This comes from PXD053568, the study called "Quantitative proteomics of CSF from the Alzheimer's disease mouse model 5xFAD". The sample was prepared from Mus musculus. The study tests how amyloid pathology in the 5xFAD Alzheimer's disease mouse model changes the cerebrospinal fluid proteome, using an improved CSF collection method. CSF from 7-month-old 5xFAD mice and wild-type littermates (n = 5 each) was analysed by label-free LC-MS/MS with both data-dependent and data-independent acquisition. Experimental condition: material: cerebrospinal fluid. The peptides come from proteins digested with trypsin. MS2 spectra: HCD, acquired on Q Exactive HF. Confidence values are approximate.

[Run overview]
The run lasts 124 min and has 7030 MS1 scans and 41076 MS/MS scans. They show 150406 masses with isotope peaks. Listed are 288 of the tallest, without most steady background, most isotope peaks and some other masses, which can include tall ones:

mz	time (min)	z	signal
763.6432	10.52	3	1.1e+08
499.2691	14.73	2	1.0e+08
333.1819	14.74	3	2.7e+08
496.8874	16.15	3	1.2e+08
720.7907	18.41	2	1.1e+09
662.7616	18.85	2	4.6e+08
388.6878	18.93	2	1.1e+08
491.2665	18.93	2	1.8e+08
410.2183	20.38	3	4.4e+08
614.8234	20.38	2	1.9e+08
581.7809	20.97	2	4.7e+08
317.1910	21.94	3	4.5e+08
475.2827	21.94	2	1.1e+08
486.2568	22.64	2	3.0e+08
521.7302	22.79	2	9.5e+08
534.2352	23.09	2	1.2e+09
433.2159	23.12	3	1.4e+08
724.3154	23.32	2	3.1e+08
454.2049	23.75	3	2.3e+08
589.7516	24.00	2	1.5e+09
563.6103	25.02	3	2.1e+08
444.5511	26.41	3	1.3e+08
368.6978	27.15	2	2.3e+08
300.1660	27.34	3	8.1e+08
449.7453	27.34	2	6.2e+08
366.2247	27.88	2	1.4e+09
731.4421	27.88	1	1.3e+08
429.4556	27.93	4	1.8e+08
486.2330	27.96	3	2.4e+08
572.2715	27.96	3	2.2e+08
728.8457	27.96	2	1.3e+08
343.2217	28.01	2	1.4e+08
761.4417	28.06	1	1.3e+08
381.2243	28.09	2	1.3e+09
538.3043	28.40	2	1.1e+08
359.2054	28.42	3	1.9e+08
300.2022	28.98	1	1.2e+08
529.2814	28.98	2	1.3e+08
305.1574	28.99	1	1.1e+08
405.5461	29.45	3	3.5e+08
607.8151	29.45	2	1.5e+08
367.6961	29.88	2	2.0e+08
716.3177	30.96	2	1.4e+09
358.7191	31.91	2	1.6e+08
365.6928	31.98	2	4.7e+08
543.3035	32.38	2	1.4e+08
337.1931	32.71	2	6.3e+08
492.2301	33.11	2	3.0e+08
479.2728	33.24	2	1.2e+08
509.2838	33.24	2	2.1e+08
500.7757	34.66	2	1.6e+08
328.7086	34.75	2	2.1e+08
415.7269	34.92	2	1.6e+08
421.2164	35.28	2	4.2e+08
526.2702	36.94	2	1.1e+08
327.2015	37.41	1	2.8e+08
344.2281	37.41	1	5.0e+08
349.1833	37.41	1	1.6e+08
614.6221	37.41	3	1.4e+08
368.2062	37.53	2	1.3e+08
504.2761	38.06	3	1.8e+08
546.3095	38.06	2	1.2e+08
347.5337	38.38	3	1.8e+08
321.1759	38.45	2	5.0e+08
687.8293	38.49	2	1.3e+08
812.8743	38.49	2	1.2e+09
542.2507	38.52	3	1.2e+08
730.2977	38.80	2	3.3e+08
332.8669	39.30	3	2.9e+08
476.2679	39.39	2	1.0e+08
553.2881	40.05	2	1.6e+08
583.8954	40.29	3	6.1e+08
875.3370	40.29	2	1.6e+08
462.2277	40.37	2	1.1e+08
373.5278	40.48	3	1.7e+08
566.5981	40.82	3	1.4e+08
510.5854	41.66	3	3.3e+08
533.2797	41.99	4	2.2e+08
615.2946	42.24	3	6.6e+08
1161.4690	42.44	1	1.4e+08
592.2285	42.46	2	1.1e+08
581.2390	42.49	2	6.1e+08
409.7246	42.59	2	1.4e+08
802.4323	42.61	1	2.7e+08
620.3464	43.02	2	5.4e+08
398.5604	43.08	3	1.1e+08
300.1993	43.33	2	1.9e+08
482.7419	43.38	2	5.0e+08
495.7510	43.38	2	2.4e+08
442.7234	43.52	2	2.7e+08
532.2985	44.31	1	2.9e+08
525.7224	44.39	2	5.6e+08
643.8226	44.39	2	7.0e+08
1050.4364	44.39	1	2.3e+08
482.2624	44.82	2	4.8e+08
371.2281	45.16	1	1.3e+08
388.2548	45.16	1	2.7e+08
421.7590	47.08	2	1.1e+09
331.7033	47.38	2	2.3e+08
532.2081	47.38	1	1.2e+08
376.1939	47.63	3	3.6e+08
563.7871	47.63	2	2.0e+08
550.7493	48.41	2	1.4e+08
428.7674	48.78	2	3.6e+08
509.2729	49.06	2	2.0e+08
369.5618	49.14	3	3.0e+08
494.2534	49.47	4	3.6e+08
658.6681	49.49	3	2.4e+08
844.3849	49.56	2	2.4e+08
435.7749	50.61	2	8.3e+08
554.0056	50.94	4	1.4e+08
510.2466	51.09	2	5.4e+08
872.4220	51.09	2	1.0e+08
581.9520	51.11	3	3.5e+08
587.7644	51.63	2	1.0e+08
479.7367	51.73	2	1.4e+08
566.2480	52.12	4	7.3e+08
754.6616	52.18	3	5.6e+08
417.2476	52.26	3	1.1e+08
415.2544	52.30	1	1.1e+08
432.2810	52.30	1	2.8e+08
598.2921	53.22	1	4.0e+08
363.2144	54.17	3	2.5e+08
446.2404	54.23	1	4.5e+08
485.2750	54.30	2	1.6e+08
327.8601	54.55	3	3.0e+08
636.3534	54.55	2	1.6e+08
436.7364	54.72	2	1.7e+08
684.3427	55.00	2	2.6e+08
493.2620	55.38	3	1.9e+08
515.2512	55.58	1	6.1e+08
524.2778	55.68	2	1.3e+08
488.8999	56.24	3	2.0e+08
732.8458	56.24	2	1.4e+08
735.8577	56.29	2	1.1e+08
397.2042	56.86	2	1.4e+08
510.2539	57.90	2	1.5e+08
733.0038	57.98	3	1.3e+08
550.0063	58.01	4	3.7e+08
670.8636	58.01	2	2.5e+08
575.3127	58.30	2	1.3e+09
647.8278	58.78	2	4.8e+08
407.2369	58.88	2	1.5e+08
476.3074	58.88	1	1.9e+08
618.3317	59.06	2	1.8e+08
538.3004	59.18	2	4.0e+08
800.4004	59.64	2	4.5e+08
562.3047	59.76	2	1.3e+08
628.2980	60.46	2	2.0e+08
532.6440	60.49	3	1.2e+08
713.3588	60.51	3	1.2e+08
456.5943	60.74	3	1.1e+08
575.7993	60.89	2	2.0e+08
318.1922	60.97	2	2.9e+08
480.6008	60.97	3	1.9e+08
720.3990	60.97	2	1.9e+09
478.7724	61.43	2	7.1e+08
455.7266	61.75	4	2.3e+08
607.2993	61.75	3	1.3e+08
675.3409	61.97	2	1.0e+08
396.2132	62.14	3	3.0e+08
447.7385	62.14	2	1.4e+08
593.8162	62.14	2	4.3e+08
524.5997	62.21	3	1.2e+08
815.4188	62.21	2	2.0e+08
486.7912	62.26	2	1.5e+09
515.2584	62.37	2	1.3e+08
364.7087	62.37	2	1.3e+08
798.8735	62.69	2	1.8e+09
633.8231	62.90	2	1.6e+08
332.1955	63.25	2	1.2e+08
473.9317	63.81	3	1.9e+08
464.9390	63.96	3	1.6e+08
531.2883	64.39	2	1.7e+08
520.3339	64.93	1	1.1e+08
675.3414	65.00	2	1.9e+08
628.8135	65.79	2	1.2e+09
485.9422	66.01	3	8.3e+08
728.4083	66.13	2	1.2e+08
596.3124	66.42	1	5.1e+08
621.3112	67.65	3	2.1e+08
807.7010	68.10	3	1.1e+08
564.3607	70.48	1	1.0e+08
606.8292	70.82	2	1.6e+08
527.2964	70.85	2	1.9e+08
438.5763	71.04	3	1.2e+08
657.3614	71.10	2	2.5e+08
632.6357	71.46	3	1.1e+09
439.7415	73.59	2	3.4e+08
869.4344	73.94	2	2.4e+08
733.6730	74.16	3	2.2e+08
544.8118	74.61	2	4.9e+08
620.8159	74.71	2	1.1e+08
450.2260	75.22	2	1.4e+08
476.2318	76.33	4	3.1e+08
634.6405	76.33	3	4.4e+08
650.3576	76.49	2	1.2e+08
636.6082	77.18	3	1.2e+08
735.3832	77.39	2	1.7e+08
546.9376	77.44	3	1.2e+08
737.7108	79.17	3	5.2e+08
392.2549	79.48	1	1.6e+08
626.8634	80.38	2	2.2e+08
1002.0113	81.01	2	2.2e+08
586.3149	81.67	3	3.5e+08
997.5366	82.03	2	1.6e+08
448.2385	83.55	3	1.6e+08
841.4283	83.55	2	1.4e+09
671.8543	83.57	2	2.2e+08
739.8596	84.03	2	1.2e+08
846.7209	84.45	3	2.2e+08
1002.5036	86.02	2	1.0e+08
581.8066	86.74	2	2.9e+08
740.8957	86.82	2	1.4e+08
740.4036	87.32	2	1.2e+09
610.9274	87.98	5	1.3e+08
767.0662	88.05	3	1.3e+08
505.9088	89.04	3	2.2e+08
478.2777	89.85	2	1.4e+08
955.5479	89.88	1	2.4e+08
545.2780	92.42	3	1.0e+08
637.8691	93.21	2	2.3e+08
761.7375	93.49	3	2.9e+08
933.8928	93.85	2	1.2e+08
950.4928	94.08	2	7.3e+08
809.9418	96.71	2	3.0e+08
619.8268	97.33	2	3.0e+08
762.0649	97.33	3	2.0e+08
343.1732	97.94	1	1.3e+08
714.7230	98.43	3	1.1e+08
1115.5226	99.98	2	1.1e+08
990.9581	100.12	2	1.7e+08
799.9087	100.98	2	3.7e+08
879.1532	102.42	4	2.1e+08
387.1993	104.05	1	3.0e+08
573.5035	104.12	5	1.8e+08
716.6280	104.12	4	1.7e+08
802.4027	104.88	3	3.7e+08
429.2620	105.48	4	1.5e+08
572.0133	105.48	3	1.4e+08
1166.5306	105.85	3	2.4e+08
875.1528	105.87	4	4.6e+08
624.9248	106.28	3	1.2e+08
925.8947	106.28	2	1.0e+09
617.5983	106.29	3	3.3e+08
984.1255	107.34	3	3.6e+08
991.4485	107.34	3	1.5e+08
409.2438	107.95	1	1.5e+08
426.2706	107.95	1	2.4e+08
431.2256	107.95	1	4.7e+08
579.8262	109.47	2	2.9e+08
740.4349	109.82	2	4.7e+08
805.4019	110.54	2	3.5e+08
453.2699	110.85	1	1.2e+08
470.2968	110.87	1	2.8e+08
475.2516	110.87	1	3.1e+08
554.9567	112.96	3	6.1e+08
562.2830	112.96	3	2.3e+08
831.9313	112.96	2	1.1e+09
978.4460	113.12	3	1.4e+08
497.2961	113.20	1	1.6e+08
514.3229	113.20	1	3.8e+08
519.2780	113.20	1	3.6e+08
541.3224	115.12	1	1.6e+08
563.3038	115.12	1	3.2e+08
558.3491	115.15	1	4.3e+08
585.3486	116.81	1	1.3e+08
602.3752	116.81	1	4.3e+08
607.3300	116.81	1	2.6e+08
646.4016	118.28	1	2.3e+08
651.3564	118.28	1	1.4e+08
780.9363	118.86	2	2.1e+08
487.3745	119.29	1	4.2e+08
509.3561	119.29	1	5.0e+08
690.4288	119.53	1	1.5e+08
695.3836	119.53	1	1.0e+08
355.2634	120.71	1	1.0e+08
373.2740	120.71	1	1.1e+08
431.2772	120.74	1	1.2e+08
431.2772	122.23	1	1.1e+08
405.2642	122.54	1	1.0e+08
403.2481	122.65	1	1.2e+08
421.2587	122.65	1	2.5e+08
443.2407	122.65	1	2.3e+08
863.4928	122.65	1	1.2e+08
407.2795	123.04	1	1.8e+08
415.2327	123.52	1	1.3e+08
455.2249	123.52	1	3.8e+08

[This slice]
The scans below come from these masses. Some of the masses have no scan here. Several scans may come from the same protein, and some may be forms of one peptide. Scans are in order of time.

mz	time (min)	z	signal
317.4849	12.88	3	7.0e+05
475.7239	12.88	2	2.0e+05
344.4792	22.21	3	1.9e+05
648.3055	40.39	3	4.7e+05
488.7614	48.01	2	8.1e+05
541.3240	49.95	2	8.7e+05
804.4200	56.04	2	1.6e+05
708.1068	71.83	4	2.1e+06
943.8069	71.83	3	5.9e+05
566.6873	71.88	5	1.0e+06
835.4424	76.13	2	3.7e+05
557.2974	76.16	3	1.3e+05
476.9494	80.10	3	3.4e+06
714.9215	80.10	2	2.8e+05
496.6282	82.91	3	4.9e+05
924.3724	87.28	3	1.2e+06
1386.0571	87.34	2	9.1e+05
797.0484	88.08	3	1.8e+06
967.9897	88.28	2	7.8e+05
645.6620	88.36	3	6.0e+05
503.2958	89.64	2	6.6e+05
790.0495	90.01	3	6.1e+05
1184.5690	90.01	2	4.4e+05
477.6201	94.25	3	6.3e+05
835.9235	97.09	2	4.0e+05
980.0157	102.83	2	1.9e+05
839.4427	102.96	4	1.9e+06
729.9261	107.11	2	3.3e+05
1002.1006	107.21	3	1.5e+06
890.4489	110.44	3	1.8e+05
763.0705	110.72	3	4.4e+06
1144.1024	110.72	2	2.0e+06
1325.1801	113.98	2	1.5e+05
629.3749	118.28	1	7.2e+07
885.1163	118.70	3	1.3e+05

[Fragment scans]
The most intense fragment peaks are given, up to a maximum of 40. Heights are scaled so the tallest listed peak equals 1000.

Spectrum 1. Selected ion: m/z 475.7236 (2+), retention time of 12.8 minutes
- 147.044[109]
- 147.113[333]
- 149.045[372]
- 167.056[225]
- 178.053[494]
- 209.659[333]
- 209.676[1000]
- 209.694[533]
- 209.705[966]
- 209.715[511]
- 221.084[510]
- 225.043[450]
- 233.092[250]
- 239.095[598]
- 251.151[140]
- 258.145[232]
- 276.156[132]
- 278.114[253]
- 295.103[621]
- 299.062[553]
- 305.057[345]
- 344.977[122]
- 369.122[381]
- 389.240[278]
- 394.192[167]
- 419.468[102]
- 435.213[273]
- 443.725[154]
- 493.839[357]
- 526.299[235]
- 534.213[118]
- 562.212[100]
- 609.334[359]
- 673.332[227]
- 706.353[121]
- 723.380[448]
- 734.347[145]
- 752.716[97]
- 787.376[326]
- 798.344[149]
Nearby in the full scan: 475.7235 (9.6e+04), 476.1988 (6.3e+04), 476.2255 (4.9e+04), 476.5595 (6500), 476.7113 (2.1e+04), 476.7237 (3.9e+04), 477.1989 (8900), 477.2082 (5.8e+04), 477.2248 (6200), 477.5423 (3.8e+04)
Possible sequences:
1. YNM[Oxidation]HLEK	0.99
From: Murinoglobulin-1 (Mug1, P28665) (or a close relative)
Ion assignments: 147.11 [y(1)], 258.15 [y(2)-H2O], 276.16 [y(2)], 278.11 [b(2)], 389.24 [y(3)], 394.19 [y(6)++], 443.73 [precursor-CH4SO++], 526.30 [y(4)], 534.21 [a(4)], 562.21 [b(4)], 609.33 [y(5)-CH4SO], 673.33 [y(5)], 723.38 [y(6)-CH4SO], 787.38 [y(6)]

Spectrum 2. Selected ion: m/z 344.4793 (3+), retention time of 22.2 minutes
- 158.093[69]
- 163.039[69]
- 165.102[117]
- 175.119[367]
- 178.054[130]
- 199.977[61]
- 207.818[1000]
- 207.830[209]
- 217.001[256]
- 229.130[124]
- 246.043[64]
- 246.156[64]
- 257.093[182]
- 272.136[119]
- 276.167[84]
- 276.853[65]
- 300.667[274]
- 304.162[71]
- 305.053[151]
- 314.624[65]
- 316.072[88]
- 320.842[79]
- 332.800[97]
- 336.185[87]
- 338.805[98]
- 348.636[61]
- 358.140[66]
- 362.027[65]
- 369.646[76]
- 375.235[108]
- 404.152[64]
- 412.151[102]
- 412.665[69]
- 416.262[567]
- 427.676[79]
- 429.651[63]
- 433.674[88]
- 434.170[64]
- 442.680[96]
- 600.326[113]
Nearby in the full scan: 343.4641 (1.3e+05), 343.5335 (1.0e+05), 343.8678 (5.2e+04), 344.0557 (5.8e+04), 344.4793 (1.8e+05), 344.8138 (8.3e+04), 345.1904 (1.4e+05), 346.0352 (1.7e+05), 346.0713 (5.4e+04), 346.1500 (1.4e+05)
Possible sequences: no reliable match

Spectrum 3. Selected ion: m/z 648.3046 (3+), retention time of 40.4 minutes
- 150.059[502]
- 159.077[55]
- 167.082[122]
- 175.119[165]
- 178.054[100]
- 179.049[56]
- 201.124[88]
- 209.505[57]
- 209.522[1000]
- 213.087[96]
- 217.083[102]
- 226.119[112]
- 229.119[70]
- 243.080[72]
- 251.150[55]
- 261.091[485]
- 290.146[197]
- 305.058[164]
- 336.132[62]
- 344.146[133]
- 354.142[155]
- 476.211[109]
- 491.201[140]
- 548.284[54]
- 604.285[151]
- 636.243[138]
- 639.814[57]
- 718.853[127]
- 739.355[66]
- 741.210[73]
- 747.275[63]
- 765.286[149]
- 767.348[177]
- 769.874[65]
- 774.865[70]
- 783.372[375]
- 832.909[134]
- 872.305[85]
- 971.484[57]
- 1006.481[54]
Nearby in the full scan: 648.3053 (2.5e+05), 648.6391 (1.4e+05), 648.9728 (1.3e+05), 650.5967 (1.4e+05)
Possible sequences:
1. SEHHLYKPQASSAEVEM	0.99
From: Murinoglobulin-1 (Mug1, P28665)
Ion assignments: 150.06 [y(1)], 159.08 [internal-AS], 201.12 [internal-EV-CO], 217.08 [b(2)], 226.12 [internal-PQ], 229.12 [internal-EV], 251.15 [internal-HL], 261.09 [y(2)-H2O], 336.13 [b(3)-H2O], 354.14 [b(3)], 491.20 [b(4)], 604.29 [b(5)], 639.81 [b(11)++], 718.85 [b(13)++], 739.36 [a(6)], 767.35 [b(6)], 774.87 [b(14)-NH3++], 783.37 [b(14)++], 832.91 [b(15)++]

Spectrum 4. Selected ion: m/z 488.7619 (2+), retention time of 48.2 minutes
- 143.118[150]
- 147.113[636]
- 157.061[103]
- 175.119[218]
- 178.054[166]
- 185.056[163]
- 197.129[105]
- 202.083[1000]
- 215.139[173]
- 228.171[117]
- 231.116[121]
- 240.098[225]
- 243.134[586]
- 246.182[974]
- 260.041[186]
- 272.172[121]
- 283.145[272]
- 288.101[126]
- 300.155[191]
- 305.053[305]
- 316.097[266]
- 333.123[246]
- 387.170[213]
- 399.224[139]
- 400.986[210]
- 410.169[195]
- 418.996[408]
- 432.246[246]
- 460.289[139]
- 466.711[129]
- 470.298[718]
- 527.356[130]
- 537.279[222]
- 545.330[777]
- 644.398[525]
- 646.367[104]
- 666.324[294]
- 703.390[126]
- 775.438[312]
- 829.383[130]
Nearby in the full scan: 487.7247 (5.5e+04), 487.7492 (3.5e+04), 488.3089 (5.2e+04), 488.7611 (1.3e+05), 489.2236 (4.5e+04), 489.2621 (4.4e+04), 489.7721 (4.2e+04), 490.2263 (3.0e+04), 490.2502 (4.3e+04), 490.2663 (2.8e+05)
Possible sequences:
1. SNMVIADVK	0.99
From: Murinoglobulin-1 (Mug1, P28665) (or a close relative)
Ion assignments: 147.11 [y(1)], 185.06 [b(2)-NH3], 202.08 [b(2)], 228.17 [y(2)-H2O], 231.12 [internal-MV], 246.18 [y(2)], 300.16 [internal-IAD], 316.10 [b(3)-NH3], 333.12 [b(3)], 399.22 [internal-VIAD], 432.25 [y(4)], 545.33 [y(5)], 644.40 [y(6)], 775.44 [y(7)]

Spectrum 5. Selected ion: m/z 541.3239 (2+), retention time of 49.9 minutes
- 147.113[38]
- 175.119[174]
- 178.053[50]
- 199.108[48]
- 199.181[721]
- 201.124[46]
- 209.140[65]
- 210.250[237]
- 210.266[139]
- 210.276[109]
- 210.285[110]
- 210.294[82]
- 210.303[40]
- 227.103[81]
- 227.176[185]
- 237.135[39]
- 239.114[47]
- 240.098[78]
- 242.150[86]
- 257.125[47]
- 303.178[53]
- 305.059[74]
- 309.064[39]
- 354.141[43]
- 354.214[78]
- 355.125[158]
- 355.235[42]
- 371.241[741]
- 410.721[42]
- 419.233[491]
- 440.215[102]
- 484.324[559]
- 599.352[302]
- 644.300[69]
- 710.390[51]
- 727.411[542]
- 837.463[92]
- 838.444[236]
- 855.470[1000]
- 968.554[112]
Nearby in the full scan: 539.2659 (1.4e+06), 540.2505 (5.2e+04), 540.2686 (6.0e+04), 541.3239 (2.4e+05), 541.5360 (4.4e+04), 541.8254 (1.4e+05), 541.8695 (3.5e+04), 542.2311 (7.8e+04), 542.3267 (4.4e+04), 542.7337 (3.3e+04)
Possible sequences:
1. IIQQDIPVR	0.99
From: Murinoglobulin-1 (Mug1, P28665)
Ion assignments: 175.12 [y(1)], 199.18 [a(2)], 227.18 [b(2)], 242.15 [internal-IQ], 257.13 [internal-QQ], 354.21 [y(3)-NH3], 355.24 [b(3)], 371.24 [y(3)], 419.23 [y(7)-H2O++], 484.32 [y(4)], 599.35 [y(5)], 710.39 [y(6)-NH3], 727.41 [y(6)], 837.46 [y(7)-H2O], 838.44 [y(7)-NH3], 855.47 [y(7)], 968.55 [y(8)]

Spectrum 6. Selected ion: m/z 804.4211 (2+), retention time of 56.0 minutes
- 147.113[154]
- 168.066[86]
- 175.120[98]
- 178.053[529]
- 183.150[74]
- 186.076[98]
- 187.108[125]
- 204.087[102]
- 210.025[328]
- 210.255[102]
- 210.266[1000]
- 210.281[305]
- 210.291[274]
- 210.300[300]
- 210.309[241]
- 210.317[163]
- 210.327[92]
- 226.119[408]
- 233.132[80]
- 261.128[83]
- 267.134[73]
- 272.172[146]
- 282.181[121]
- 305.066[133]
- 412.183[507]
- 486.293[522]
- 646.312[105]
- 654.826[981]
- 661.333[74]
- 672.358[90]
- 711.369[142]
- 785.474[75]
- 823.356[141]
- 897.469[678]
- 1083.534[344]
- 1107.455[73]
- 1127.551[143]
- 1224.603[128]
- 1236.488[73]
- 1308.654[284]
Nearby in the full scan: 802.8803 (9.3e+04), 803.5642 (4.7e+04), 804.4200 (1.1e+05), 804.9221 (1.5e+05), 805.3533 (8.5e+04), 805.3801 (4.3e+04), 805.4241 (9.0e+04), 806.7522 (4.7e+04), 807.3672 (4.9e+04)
Possible sequences:
1. VSLPQGEPQGEPLEK	0.95
From: Corneodesmosin (Cdsn, Q7TPC1), a common contaminant
Ion assignments: 147.11 [y(1)], 187.11 [b(2)], 282.18 [b(3)-H2O], 412.18 [internal-PQGE], 486.29 [y(4)], 646.31 [y(12)-NH3++], 654.83 [y(12)++], 672.36 [y(6)], 711.37 [b(7)], 897.47 [y(8)], 1083.53 [y(10)], 1308.65 [y(12)]

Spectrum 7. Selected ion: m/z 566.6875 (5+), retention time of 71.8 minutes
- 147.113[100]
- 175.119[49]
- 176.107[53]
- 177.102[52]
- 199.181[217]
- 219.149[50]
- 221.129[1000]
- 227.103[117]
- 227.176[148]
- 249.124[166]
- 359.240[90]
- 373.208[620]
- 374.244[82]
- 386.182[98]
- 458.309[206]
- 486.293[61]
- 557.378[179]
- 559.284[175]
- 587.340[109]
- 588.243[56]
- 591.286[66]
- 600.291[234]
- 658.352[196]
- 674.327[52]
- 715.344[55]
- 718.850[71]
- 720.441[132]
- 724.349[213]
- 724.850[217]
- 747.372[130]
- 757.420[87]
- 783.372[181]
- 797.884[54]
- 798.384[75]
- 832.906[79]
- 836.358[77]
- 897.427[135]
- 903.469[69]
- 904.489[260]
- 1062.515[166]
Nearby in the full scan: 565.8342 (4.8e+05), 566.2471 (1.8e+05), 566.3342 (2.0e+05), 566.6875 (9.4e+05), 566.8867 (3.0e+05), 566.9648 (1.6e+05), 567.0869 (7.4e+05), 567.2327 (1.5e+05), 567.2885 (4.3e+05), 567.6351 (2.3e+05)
Against scan 3, the neutral mass is about 886.51 Da heavier. Shared peaks include that scan's b(13)++, b(14)++ and b(15)++.
Possible sequences:
1. SEHHLYKPQASSAEVEMNAYVVLAR	0.90
From: Murinoglobulin-1 (Mug1, P28665)
Ion assignments: 175.12 [y(1)], 359.24 [y(3)], 458.31 [y(4)], 557.38 [y(5)], 674.33 [b(12)-H2O++], 718.85 [b(13)++], 720.44 [y(6)], 783.37 [b(14)++], 832.91 [b(15)++], 897.43 [b(16)++]
Another precursor seems to contribute: IIFVVGGPGSGK, 2+, precursor 565.83. Ions: 147.11 [y(1)], 227.18 [b(2)], 374.24 [b(3)], 559.28 [y(7)], 658.35 [y(8)], 757.42 [y(9)], 904.49 [y(10)]

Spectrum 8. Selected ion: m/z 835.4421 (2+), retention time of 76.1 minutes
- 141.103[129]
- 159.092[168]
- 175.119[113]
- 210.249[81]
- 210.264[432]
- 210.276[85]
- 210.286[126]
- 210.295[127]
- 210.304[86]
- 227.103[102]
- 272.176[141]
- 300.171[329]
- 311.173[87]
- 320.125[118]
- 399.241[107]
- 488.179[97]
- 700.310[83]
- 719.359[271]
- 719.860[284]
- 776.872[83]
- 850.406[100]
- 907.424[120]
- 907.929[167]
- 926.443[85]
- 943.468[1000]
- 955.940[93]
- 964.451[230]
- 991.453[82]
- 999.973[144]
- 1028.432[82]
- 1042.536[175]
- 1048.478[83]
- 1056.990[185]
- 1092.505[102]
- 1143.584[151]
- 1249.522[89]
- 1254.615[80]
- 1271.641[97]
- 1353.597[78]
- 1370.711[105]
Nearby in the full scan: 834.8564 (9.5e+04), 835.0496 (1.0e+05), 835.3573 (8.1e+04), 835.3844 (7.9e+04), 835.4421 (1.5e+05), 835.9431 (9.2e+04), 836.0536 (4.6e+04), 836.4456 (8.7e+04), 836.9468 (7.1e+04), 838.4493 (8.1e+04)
Possible sequences:
1. IWVQTVPLTC[Carbamidomethyl]NNPK	0.90
From: Murinoglobulin-1 (Mug1, P28665)
Ion assignments: 159.09 [W immonium], 272.18 [a(2)], 300.17 [b(2)], 399.24 [b(3)], 700.31 [internal-PLTC[Carbamidomethyl]NN], 926.44 [y(8)-NH3], 943.47 [y(8)], 1042.54 [y(9)], 1143.58 [y(10)], 1254.62 [y(11)-NH3], 1271.64 [y(11)], 1370.71 [y(12)]

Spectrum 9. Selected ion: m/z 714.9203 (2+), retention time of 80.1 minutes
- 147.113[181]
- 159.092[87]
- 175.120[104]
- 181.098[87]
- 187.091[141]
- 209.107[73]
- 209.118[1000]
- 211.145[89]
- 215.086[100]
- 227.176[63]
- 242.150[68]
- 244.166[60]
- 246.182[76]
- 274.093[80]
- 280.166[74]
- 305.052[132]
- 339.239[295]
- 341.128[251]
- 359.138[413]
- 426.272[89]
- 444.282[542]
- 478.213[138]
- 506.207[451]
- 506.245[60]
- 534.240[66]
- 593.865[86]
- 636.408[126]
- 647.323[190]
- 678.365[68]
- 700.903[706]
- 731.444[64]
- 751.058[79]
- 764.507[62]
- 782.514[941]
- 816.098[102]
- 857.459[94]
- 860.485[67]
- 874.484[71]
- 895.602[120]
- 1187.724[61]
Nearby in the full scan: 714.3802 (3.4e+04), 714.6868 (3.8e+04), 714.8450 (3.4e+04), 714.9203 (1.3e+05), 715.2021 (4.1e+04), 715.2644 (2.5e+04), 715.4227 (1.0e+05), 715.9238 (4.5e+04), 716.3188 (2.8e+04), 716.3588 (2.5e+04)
Possible sequences:
1. M[Oxidation]LS[Dehydrated]GFIPLKPTVK	0.65
From: Murinoglobulin-1 (Mug1, P28665) (or a close relative), if the peptide is right
Ion assignments: 147.11 [y(1)], 246.18 [y(2)], 339.24 [internal-PLK], 426.27 [y(4)-H2O], 444.28 [y(4)], 506.25 [a(5)], 534.24 [b(5)], 636.41 [internal-PLKPTV], 647.32 [b(6)], 764.51 [y(7)-H2O], 782.51 [y(7)], 857.46 [b(8)], 895.60 [y(8)]

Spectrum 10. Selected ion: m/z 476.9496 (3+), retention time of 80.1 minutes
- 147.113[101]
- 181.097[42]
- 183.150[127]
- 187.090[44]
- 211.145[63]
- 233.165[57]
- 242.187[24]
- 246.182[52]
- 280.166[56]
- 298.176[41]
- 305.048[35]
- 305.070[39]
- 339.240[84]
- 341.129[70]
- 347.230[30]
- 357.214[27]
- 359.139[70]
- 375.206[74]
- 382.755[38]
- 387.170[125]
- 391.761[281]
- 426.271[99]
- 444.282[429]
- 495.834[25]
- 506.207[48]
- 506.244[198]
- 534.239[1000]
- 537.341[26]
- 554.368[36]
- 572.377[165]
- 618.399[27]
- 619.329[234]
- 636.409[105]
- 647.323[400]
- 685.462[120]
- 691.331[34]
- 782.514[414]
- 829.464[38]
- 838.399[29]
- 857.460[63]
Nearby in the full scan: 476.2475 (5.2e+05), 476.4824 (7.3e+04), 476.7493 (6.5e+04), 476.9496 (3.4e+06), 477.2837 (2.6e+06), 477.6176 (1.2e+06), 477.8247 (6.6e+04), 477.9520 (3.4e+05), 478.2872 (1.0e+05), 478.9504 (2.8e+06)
Possible sequences:
1. M[Oxidation]LS[Dehydrated]GFIPLKPTVK	0.80
From: Murinoglobulin-1 (Mug1, P28665) (or a close relative), if the peptide is right
Ion assignments: 147.11 [y(1)], 183.15 [internal-IP-CO], 211.15 [internal-IP], 242.19 [internal-LK], 246.18 [y(2)], 280.17 [internal-PTV-H2O], 298.18 [internal-PTV], 339.24 [internal-PLK], 347.23 [y(3)], 382.76 [y(7)-H2O++], 387.17 [b(4)], 391.76 [y(7)++], 426.27 [y(4)-H2O], 444.28 [y(4)], 506.24 [a(5)], 534.24 [b(5)], 537.34 [internal-PLKPT], 554.37 [y(5)-H2O], 572.38 [y(5)], 619.33 [a(6)], 636.41 [internal-PLKPTV], 647.32 [b(6)], 685.46 [y(6)], 782.51 [y(7)], 829.46 [a(8)], 857.46 [b(8)]

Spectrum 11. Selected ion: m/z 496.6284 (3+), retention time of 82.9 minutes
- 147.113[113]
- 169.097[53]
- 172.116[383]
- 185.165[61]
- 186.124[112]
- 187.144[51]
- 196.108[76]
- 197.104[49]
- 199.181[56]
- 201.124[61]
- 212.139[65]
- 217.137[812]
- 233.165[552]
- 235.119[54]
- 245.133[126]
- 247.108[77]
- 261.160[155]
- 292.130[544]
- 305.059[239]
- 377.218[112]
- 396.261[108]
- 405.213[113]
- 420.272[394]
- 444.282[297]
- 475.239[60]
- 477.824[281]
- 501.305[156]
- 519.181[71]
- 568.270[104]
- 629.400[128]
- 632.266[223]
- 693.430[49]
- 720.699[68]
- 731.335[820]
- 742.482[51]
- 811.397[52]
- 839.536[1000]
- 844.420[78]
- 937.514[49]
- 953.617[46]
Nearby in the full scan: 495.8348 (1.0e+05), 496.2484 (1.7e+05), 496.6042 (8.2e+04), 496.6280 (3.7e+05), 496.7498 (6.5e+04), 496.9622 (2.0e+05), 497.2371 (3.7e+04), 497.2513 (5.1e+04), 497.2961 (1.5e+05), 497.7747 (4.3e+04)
Possible sequences:
1. MLSGFIPLK[Carbamidomethyl]PTVK	0.70
From: Murinoglobulin-1 (Mug1, P28665) (or a close relative), if the peptide is right
Ion assignments: 147.11 [y(1)], 217.14 [a(2)], 245.13 [b(2)], 292.13 [internal-SGF], 396.26 [internal-PLK[Carbamidomethyl]], 405.21 [internal-LSGF], 420.27 [y(7)++], 444.28 [y(4)], 629.40 [y(5)], 693.43 [internal-PLK[Carbamidomethyl]PTV], 742.48 [y(6)], 839.54 [y(7)]

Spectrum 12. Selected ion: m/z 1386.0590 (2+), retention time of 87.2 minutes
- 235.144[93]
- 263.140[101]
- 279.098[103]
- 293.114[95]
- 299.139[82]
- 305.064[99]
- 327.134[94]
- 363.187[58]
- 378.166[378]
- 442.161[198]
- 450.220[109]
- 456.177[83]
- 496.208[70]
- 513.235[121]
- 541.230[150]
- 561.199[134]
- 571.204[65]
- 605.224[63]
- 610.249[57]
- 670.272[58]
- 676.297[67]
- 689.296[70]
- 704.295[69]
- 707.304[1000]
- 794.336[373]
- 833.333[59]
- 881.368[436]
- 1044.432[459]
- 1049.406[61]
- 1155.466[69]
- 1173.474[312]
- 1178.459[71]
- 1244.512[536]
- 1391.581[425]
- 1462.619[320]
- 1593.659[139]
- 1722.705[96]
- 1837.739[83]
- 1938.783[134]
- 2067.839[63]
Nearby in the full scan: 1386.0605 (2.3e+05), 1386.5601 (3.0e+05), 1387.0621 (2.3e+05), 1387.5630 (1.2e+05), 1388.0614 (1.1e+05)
Possible sequences:
1. VYDYYETDEMAFAEYSSPC[Carbamidomethyl]STDK	0.99
From: Murinoglobulin-1 (Mug1, P28665)
Ion assignments: 235.14 [a(2)], 263.14 [b(2)], 279.10 [internal-YD], 293.11 [internal-YE], 299.14 [internal-YY-CO], 327.13 [internal-YY], 363.19 [y(3)], 378.17 [b(3)], 442.16 [internal-YDY], 450.22 [y(4)], 456.18 [internal-YYE], 513.24 [a(4)], 541.23 [b(4)], 561.20 [internal-PC[Carbamidomethyl]STD], 571.20 [internal-DYYE], 605.22 [internal-YDYY], 610.25 [y(5)], 676.30 [a(5)], 689.30 [y(6)-H2O], 704.30 [b(5)], 707.30 [y(6)], 794.34 [y(7)], 833.33 [b(6)], 881.37 [y(8)], 1044.43 [y(9)], 1049.41 [b(8)], 1155.47 [y(10)-H2O], 1173.47 [y(10)], 1178.46 [b(9)], 1244.51 [y(11)], 1391.58 [y(12)], 1462.62 [y(13)], 1593.66 [y(14)], 1722.71 [y(15)], 1837.74 [y(16)], 1938.78 [y(17)]

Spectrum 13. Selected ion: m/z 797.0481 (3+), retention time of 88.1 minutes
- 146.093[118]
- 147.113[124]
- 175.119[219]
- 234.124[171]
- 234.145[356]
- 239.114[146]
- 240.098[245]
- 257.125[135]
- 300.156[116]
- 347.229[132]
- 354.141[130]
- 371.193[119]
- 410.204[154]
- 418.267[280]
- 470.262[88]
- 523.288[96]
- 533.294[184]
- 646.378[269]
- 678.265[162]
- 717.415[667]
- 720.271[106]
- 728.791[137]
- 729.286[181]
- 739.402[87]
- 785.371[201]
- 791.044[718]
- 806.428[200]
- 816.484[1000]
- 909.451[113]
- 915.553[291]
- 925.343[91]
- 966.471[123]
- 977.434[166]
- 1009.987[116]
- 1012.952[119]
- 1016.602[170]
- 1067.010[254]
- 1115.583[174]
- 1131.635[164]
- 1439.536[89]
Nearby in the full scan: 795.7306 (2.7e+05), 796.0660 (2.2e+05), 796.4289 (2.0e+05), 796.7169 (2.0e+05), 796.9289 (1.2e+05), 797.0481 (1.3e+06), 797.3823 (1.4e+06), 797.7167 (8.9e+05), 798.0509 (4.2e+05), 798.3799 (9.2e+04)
Possible sequences:
1. QQNSNGGFSSTQDTVVALDALSK and a sodium ion in place of a proton (+21.982 Da), position not fixed by the fragments	0.90
From: Murinoglobulin-1 (Mug1, P28665) (or a close relative)
Ion assignments: 147.11 [y(1)], 234.15 [y(2)], 239.11 [b(2)-H2O], 240.10 [b(2)-NH3], 257.13 [b(2)], 300.16 [internal-ALD], 347.23 [y(3)], 354.14 [b(3)-NH3], 371.19 [internal-ALDA], 418.27 [y(4)], 533.29 [y(5)], 646.38 [y(6)], 717.42 [y(7)], 791.04 [precursor-H2O+++], 816.48 [y(8)], 909.45 [y(18)++], 915.55 [y(9)], 966.47 [y(19)++], 1009.99 [y(20)++], 1016.60 [y(10)], 1067.01 [y(21)++]

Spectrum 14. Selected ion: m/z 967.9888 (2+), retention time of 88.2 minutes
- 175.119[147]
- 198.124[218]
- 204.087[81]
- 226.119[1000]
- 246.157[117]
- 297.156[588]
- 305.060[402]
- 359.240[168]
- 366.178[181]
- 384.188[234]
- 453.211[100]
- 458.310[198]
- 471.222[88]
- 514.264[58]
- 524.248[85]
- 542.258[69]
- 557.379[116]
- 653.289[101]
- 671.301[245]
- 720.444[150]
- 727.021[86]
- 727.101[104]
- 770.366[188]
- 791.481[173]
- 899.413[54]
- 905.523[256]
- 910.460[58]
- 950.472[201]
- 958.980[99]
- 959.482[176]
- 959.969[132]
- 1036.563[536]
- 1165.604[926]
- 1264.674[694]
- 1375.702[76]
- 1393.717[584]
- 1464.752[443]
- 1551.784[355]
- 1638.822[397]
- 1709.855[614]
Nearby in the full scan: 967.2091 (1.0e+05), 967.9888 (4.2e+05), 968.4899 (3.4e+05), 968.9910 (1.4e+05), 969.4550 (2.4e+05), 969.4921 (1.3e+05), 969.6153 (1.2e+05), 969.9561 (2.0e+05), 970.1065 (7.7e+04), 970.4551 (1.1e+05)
Compared with scan 7, this peptide measures about 894.44 Da lighter. Shared peaks include that scan's y(1), y(3), y(4), y(5) and y(6).
Possible sequences:
1. PQASSAEVEMNAYVVLAR	0.99
From: Murinoglobulin-1 (Mug1, P28665)
Ion assignments: 175.12 [y(1)], 198.12 [a(2)], 226.12 [b(2)], 246.16 [y(2)], 297.16 [b(3)], 359.24 [y(3)], 366.18 [b(4)-H2O], 384.19 [b(4)], 453.21 [b(5)-H2O], 458.31 [y(4)], 471.22 [b(5)], 514.26 [a(6)], 524.25 [b(6)-H2O], 542.26 [b(6)], 557.38 [y(5)], 653.29 [b(7)-H2O], 671.30 [b(7)], 720.44 [y(6)], 770.37 [b(8)], 791.48 [y(7)], 899.41 [b(9)], 905.52 [y(8)], 910.46 [y(17)-H2O++], 958.98 [precursor-H2O++], 959.48 [precursor-NH3++], 1036.56 [y(9)], 1165.60 [y(10)], 1264.67 [y(11)], 1375.70 [y(12)-H2O], 1393.72 [y(12)], 1464.75 [y(13)], 1551.78 [y(14)], 1638.82 [y(15)], 1709.86 [y(16)]

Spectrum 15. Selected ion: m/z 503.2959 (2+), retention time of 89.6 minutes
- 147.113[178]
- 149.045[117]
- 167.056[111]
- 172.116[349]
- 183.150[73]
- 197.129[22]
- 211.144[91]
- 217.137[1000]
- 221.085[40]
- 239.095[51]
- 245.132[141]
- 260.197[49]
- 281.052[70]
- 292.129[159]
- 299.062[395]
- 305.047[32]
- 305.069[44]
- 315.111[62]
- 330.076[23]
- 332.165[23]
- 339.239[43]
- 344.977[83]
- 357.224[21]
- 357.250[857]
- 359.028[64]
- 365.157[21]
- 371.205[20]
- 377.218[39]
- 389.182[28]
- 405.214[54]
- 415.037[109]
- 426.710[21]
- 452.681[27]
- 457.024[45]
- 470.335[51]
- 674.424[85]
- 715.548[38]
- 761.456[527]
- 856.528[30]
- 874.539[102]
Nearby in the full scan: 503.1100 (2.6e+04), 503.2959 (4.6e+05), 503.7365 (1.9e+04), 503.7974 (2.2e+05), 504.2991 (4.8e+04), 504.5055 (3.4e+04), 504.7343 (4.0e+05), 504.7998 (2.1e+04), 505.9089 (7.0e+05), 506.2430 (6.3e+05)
Possible sequences:
1. MLSGFIPLK	0.99
From: Murinoglobulin-1 (Mug1, P28665) (or a close relative)
Ion assignments: 147.11 [y(1)], 183.15 [internal-IP-CO], 211.14 [internal-IP], 217.14 [a(2)], 245.13 [b(2)], 260.20 [y(2)], 292.13 [internal-SGF], 332.17 [b(3)], 339.24 [y(3)-H2O], 357.25 [y(3)], 389.18 [b(4)], 405.21 [internal-LSGF], 470.34 [y(4)], 674.42 [y(6)], 761.46 [y(7)], 856.53 [y(8)-H2O], 874.54 [y(8)]

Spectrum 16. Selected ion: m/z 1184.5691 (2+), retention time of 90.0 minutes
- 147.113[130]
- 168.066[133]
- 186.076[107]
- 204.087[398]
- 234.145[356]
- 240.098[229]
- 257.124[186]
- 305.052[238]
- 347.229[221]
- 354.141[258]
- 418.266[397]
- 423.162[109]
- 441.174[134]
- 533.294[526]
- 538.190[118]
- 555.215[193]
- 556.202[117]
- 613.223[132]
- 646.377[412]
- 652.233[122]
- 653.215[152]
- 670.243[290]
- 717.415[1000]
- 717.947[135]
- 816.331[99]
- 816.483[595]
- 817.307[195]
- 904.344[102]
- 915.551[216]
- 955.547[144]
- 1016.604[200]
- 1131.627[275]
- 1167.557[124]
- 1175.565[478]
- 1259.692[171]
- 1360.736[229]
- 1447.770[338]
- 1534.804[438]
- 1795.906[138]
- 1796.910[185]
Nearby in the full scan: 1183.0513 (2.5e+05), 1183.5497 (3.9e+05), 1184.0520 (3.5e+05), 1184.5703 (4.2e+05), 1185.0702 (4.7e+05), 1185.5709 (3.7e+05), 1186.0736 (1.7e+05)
Against scan 13, this peptide measures about 21.00 Da lighter. Recurring here: that scan's y(3), y(4), y(5), y(6), y(7), y(8), y(9) and y(10).
Possible sequences:
1. QQNSN[Deamidated]GGFSSTQDTVVALDALSK	0.85
2. QQN[Deamidated]SNGGFSSTQDTVVALDALSK	0.10
These differ only in where the modification sits.
From: Murinoglobulin-1 (Mug1, P28665) (or a close relative)
Ion assignments for the first candidate: 147.11 [y(1)], 234.15 [y(2)], 240.10 [b(2)-NH3], 257.12 [b(2)], 347.23 [y(3)], 354.14 [b(3)-NH3], 418.27 [y(4)], 441.17 [b(4)-NH3], 533.29 [y(5)], 555.22 [b(5)-H2O], 556.20 [b(5)-NH3], 613.22 [b(6)-NH3], 646.38 [y(6)], 670.24 [b(7)-NH3], 717.42 [y(7)], 816.33 [b(8)-H2O], 816.48 [y(8)], 817.31 [b(8)-NH3], 904.34 [b(9)-NH3], 915.55 [y(9)], 1016.60 [y(10)], 1131.63 [y(11)], 1175.57 [precursor-H2O++], 1259.69 [y(12)], 1360.74 [y(13)], 1447.77 [y(14)], 1534.80 [y(15)], 1795.91 [y(18)], 1796.91 [y(18) M+1]

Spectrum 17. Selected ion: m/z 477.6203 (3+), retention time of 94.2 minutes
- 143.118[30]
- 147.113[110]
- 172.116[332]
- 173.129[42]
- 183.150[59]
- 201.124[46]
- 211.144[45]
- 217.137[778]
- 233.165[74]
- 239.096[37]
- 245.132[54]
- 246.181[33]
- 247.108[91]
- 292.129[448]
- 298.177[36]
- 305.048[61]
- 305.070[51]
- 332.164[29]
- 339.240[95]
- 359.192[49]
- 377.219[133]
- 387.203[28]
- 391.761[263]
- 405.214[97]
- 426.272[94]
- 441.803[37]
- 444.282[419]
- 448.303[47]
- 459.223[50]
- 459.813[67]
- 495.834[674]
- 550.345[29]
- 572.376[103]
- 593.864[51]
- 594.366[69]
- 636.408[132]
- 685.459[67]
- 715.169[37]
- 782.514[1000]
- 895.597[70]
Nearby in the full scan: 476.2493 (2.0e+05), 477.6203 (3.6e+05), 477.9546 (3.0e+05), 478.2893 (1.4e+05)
Compared with scan 15, this peptide measures about 425.26 Da heavier. The peaks in common include scan 15's b(2), b(3) and y(1). Moved by the same mass: scan 15's y(2) to 685.46 (y(6) here), y(3) to 782.51 (y(7) here), y(4) to 895.60 (y(8) here).
Possible sequences:
1. MLSGFIPLKPTVK	0.99
From: Murinoglobulin-1 (Mug1, P28665) (or a close relative)
Ion assignments: 147.11 [y(1)], 173.13 [internal-LS-CO], 183.15 [internal-IP-CO], 201.12 [internal-LS], 211.14 [internal-IP], 217.14 [a(2)], 245.13 [b(2)], 246.18 [y(2)], 292.13 [internal-SGF], 298.18 [internal-PTV], 332.16 [b(3)], 339.24 [internal-PLK], 391.76 [y(7)++], 405.21 [internal-LSGF], 426.27 [y(4)-H2O], 444.28 [y(4)], 448.30 [y(8)++], 550.35 [y(10)++], 572.38 [y(5)], 593.86 [y(11)++], 594.37 [y(11)++ M+1], 636.41 [internal-PLKPTV], 685.46 [y(6)], 782.51 [y(7)], 895.60 [y(8)]

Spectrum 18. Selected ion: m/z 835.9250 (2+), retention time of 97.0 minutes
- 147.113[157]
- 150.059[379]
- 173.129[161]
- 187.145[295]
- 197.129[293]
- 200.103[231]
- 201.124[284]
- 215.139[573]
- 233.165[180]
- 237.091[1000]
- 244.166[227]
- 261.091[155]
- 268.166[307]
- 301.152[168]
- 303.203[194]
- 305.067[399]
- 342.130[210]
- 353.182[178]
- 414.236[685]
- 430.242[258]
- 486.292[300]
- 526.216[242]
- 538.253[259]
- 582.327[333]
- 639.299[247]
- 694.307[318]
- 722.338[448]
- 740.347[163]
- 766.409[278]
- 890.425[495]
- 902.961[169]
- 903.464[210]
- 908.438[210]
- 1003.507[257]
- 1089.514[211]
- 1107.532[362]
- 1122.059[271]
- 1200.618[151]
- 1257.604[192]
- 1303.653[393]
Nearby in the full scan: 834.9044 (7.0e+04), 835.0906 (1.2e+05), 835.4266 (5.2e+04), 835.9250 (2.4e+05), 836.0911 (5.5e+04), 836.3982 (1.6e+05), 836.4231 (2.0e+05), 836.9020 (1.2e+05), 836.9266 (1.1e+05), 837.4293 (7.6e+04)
Possible sequences:
1. LTAQPAPSPEDLTLSM	0.90
From: Murinoglobulin-1 (Mug1, P28665)
Ion assignments: 150.06 [y(1)], 173.13 [internal-LS-CO], 187.15 [a(2)], 197.13 [b(2)-H2O], 200.10 [internal-AQ], 201.12 [internal-LS], 215.14 [b(2)], 237.09 [y(2)], 268.17 [b(3)-H2O], 301.15 [internal-TAQ], 342.13 [internal-PED], 353.18 [internal-PAPS], 414.24 [b(4)], 526.22 [internal-PSPED], 582.33 [b(6)], 639.30 [internal-PSPEDL], 766.41 [b(8)], 1089.51 [y(10)], 1107.53 [b(11)], 1257.60 [y(12)], 1303.65 [b(13)-H2O]

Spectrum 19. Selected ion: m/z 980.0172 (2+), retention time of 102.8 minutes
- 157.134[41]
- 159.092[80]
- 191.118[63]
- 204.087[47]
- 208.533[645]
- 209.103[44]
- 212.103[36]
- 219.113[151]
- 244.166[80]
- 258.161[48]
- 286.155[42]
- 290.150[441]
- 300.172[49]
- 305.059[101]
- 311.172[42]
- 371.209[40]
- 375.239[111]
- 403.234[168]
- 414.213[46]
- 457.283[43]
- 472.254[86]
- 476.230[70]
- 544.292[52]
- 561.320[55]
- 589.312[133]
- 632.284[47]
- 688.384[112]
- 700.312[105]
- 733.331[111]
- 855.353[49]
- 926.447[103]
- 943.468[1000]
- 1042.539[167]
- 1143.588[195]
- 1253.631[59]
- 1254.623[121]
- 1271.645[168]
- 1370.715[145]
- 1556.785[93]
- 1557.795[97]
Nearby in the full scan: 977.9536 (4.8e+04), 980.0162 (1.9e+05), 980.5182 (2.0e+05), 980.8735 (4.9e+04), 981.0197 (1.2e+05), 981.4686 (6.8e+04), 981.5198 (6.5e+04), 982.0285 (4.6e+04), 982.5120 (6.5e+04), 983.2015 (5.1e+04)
Compared with scan 8, the neutral mass is about 289.15 Da heavier. Shared peaks include that scan's y(8), y(9), y(10), y(11) and y(12). Shifted by that mass: scan 8's b(2) to 589.31 (b(5) here), b(3) to 688.38 (b(6) here).
Possible sequences:
1. AFAIWVQTVPLTC[Carbamidomethyl]NNPK	0.99
From: Murinoglobulin-1 (Mug1, P28665)
Ion assignments: 159.09 [W immonium], 191.12 [a(2)], 212.10 [internal-NP], 219.11 [b(2)], 244.17 [y(2)], 258.16 [internal-WV-CO], 286.16 [internal-WV], 290.15 [b(3)], 300.17 [internal-IW], 371.21 [internal-AIW], 375.24 [a(4)], 403.23 [b(4)], 414.21 [internal-WVQ], 472.25 [y(4)], 561.32 [a(5)], 589.31 [b(5)], 632.28 [y(5)], 688.38 [b(6)], 700.31 [internal-PLTC[Carbamidomethyl]NN], 733.33 [y(6)], 926.45 [y(8)-NH3], 943.47 [y(8)], 1042.54 [y(9)], 1143.59 [y(10)], 1253.63 [y(11)-H2O], 1254.62 [y(11)-NH3], 1271.65 [y(11)], 1370.72 [y(12)], 1556.79 [y(13)], 1557.80 [y(13) M+1]

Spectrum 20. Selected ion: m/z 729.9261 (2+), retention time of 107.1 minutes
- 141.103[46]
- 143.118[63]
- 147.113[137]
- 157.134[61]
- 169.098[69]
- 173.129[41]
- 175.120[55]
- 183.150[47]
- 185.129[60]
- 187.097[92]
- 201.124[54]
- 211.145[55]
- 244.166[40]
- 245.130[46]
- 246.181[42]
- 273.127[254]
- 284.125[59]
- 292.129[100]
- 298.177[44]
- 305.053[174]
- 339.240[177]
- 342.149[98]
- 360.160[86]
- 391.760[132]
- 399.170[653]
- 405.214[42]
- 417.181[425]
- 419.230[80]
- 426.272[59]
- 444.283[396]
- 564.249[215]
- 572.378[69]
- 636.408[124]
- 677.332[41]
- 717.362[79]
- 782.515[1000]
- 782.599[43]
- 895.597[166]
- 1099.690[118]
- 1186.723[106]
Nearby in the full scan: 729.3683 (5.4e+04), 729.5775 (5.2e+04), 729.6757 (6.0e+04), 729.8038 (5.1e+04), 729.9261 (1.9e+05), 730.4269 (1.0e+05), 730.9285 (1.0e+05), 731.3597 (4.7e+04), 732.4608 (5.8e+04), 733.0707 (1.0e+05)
Relative to scan 17, this peptide measures about 28.00 Da heavier. Shared peaks include that scan's y(1), y(2), y(4), y(5), y(7), y(7)++ and y(8). Shifted by that mass: that scan's b(2) to 273.13, b(3) to 360.16.
Possible sequences:
1. [Formyl]-MLSGFIPLKPTVK	0.90
From: Murinoglobulin-1 (Mug1, P28665) (or a close relative)
Ion assignments: 147.11 [y(1)], 173.13 [internal-LS-CO], 183.15 [internal-IP-CO], 201.12 [internal-LS], 211.15 [internal-IP], 245.13 [a(2)], 246.18 [y(2)], 273.13 [b(2)], 292.13 [internal-SGF], 298.18 [internal-PTV], 339.24 [internal-PLK], 342.15 [b(3)-H2O], 360.16 [b(3)], 391.76 [y(7)++], 399.17 [b(4)-H2O], 405.21 [internal-LSGF], 417.18 [b(4)], 426.27 [y(4)-H2O], 444.28 [y(4)], 564.25 [b(5)], 572.38 [y(5)], 636.41 [internal-PLKPTV], 677.33 [b(6)], 782.52 [y(7)], 895.60 [y(8)], 1099.69 [y(10)], 1186.72 [y(11)]

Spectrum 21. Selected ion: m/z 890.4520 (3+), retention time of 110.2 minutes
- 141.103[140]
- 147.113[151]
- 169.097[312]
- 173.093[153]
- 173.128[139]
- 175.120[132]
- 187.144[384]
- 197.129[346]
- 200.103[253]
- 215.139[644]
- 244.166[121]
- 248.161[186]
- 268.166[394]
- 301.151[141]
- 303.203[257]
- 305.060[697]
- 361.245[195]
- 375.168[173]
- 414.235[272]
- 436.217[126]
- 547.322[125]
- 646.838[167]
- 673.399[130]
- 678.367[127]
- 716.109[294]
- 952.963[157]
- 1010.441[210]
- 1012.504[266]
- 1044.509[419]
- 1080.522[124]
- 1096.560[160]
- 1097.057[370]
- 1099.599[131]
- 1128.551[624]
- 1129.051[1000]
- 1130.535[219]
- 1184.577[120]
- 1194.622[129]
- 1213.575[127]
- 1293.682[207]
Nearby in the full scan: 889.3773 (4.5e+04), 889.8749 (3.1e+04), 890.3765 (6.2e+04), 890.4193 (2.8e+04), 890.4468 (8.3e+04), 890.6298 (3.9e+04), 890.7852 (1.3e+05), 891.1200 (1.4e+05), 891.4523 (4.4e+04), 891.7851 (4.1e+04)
Possible sequences:
1. LTAQPAPSPEDLTLSM[Oxidation]STIMWLTK with a sodium ion in place of a proton (+21.982 Da) (unlocalised)	0.35
From: Murinoglobulin-1 (Mug1, P28665), if the peptide is right
Ion assignments: 147.11 [y(1)], 187.14 [a(2)], 197.13 [b(2)-H2O], 215.14 [b(2)], 248.16 [y(2)], 268.17 [b(3)-H2O], 301.15 [internal-TAQ], 361.25 [y(3)], 414.24 [b(4)], 547.32 [y(4)], 678.37 [y(5)], 1012.50 [y(18)-CH4SO++], 1044.51 [y(18)++], 1128.55 [y(20)++], 1129.05 [y(20)++ M+1]

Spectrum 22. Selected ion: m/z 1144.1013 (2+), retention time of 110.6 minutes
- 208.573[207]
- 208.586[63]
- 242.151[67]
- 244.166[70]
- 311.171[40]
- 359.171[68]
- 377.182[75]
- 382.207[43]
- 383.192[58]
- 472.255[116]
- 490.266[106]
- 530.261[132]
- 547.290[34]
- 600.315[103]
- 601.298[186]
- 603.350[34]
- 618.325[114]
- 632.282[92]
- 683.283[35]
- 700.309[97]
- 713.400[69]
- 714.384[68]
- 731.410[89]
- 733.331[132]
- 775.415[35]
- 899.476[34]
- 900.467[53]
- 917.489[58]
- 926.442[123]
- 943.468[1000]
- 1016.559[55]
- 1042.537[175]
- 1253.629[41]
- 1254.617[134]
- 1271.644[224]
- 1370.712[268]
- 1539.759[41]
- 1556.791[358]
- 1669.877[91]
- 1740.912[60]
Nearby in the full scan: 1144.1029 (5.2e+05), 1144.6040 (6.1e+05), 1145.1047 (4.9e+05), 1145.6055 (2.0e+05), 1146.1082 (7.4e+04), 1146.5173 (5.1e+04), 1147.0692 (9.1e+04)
Compared with scan 19, the neutral mass is about 328.17 Da heavier. Shared peaks include scan 19's y(4), y(5), y(6), y(8), y(9), y(11), y(12) and y(13). Moved by the same mass: scan 19's b(2) to 547.29 (b(5) here), b(3) to 618.33 (b(6) here), b(4) to 731.41 (b(7) here), b(5) to 917.49 (b(8) here), b(6) to 1016.56 (b(9) here).
Possible sequences:
1. QLSAFAIWVQTVPLTC[Carbamidomethyl]NNPK	0.99
From: Murinoglobulin-1 (Mug1, P28665)
Ion assignments: 242.15 [b(2)], 244.17 [y(2)], 311.17 [b(3)-H2O], 377.18 [internal-SAFA], 382.21 [b(4)-H2O], 383.19 [b(4)-NH3], 472.26 [y(4)], 530.26 [b(5)-NH3], 547.29 [b(5)], 600.32 [b(6)-H2O], 601.30 [b(6)-NH3], 618.33 [b(6)], 632.28 [y(5)], 700.31 [internal-PLTC[Carbamidomethyl]NN], 713.40 [b(7)-H2O], 714.38 [b(7)-NH3], 731.41 [b(7)], 733.33 [y(6)], 899.48 [b(8)-H2O], 900.47 [b(8)-NH3], 917.49 [b(8)], 926.44 [y(8)-NH3], 943.47 [y(8)], 1016.56 [b(9)], 1042.54 [y(9)], 1253.63 [y(11)-H2O], 1254.62 [y(11)-NH3], 1271.64 [y(11)], 1370.71 [y(12)], 1539.76 [y(13)-NH3], 1556.79 [y(13)], 1669.88 [y(14)], 1740.91 [y(15)]

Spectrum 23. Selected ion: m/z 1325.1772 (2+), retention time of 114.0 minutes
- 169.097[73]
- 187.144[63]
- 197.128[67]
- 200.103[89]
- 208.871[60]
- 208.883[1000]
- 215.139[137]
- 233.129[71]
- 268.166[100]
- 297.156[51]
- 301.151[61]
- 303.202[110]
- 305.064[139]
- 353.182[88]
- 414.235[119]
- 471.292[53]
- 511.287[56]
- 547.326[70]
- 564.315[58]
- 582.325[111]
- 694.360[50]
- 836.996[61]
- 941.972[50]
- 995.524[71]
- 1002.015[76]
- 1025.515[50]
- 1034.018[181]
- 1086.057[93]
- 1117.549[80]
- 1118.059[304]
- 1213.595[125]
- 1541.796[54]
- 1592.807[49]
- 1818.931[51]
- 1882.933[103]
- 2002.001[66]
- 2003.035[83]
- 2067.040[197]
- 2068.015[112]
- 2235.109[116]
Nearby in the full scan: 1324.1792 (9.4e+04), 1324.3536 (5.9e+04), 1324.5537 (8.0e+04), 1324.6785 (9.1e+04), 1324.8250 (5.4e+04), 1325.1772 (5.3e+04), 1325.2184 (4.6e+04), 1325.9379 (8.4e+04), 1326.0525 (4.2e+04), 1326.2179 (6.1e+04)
Possible sequences:
1. LTAQPAPSPEDLTLSMSTIM[Oxidation]WLTK picked at isotope +2	0.90
From: Murinoglobulin-1 (Mug1, P28665)
Ion assignments: 187.14 [a(2)], 197.13 [b(2)-H2O], 215.14 [b(2)], 268.17 [b(3)-H2O], 297.16 [internal-AQP], 301.15 [internal-TAQ], 353.18 [internal-PAPS], 414.24 [b(4)], 511.29 [b(5)], 547.33 [y(4)], 564.32 [b(6)-H2O], 582.33 [b(6)], 694.36 [y(5)], 995.52 [y(8)], 1117.55 [y(20)++], 1118.06 [y(20)++ M+1], 1213.60 [y(10)]

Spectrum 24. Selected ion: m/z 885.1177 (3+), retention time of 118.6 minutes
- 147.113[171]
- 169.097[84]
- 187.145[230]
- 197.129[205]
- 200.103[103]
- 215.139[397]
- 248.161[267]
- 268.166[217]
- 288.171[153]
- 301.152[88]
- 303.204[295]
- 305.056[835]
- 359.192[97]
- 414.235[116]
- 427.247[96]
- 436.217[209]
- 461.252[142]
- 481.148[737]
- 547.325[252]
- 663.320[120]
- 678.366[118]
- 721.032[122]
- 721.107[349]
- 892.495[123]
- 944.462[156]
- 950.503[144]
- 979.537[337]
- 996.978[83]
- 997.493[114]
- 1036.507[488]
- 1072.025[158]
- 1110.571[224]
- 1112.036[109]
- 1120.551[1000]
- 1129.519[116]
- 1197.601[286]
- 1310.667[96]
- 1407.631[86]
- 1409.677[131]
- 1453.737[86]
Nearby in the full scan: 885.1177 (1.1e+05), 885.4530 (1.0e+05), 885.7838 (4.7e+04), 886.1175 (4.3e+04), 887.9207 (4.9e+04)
Possible sequences:
1. LTAQPAPSPEDLTLSMSTIMWLTK, carrying a sodium ion in place of a proton (+21.982 Da) at an undetermined site	0.90
From: Murinoglobulin-1 (Mug1, P28665)
Ion assignments: 147.11 [y(1)], 169.10 [internal-PA], 187.15 [a(2)], 197.13 [b(2)-H2O], 200.10 [internal-AQ], 215.14 [b(2)], 248.16 [y(2)], 268.17 [b(3)-H2O], 301.15 [internal-TAQ], 414.24 [b(4)], 547.33 [y(4)], 678.37 [y(5)], 892.50 [y(7)], 944.46 [y(16)++], 979.54 [y(8)], 1036.51 [y(18)++], 1072.03 [y(19)++], 1110.57 [y(9)], 1112.04 [y(20)-NH3++], 1120.55 [y(20)++], 1129.52 [b(11)], 1197.60 [y(10)]

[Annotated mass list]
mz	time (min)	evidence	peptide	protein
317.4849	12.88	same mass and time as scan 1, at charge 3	YNM[Oxidation]HLEK	Mug1 (or a close relative)
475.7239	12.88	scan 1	YNM[Oxidation]HLEK	Mug1 (or a close relative)
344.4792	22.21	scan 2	unlabelled	-
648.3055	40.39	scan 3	SEHHLYKPQASSAEVEM	Mug1
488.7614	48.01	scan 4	SNMVIADVK	Mug1 (or a close relative)
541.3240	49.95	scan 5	IIQQDIPVR	Mug1
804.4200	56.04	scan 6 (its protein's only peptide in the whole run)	VSLPQGEPQGEPLEK	Cdsn, a contaminant (rests on one peptide)
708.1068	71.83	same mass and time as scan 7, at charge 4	SEHHLYKPQASSAEVEMNAYVVLAR	Mug1
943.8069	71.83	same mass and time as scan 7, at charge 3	SEHHLYKPQASSAEVEMNAYVVLAR	Mug1
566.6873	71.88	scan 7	SEHHLYKPQASSAEVEMNAYVVLAR	Mug1
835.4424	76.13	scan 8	IWVQTVPLTC[Carbamidomethyl]NNPK	Mug1
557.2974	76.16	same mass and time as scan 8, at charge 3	IWVQTVPLTC[Carbamidomethyl]NNPK	Mug1
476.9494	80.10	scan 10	M[Oxidation]LS[Dehydrated]GFIPLKPTVK (uncertain)	Mug1 (or a close relative), if the peptide is right
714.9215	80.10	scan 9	M[Oxidation]LS[Dehydrated]GFIPLKPTVK (uncertain)	Mug1 (or a close relative), if the peptide is right
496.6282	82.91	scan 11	MLSGFIPLK[Carbamidomethyl]PTVK (uncertain)	Mug1 (or a close relative), if the peptide is right
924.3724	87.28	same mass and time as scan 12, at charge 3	VYDYYETDEMAFAEYSSPC[Carbamidomethyl]STDK	Mug1
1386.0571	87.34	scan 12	VYDYYETDEMAFAEYSSPC[Carbamidomethyl]STDK	Mug1
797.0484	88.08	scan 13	QQNSNGGFSSTQDTVVALDALSK + a sodium ion in place of a proton (+21.982 Da) (site open)	Mug1 (or a close relative)
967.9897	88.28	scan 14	PQASSAEVEMNAYVVLAR	Mug1
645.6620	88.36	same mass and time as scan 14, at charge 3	PQASSAEVEMNAYVVLAR	Mug1
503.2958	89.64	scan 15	MLSGFIPLK	Mug1 (or a close relative)
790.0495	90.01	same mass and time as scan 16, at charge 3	QQNSN[Deamidated]GGFSSTQDTVVALDALSK (site uncertain)	Mug1 (or a close relative)
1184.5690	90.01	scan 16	QQNSN[Deamidated]GGFSSTQDTVVALDALSK (site uncertain)	Mug1 (or a close relative)
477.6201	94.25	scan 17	MLSGFIPLKPTVK	Mug1 (or a close relative)
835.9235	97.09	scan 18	LTAQPAPSPEDLTLSM	Mug1
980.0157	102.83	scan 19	AFAIWVQTVPLTC[Carbamidomethyl]NNPK	Mug1
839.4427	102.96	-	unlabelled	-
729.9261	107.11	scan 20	[Formyl]-MLSGFIPLKPTVK	Mug1 (or a close relative)
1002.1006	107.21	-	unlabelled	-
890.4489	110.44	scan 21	LTAQPAPSPEDLTLSM[Oxidation]STIMWLTK, carrying a sodium ion in place of a proton (+21.982 Da) at an undetermined site (only a guess)	Mug1, if the peptide is right
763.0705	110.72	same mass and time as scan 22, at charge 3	QLSAFAIWVQTVPLTC[Carbamidomethyl]NNPK	Mug1
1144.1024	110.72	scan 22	QLSAFAIWVQTVPLTC[Carbamidomethyl]NNPK	Mug1
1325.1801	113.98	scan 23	LTAQPAPSPEDLTLSMSTIM[Oxidation]WLTK picked at isotope +2	Mug1
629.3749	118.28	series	probably a PEG-type polymer or detergent, one of a series 44.026 Da apart in neutral mass	-
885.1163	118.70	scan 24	LTAQPAPSPEDLTLSMSTIMWLTK plus a sodium ion in place of a proton (+21.982 Da), site not determined	Mug1

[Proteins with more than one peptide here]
- Scans 1, 3, 4, 5, 7, 8, 12, 13, 14, 15, 16, 17, 18, 19, 20, 22, 23 and 24: 15 peptides of Murinoglobulin-1 (Mug1, P28665). These scans cover residues 1194-1265, 1332-1358, 1378-1399, 1434-1442 and 1451-1473 of its 1476 residues. 5 of the peptides could also come from a close relative. Scans 9, 10, 11 and 21 may belong here too.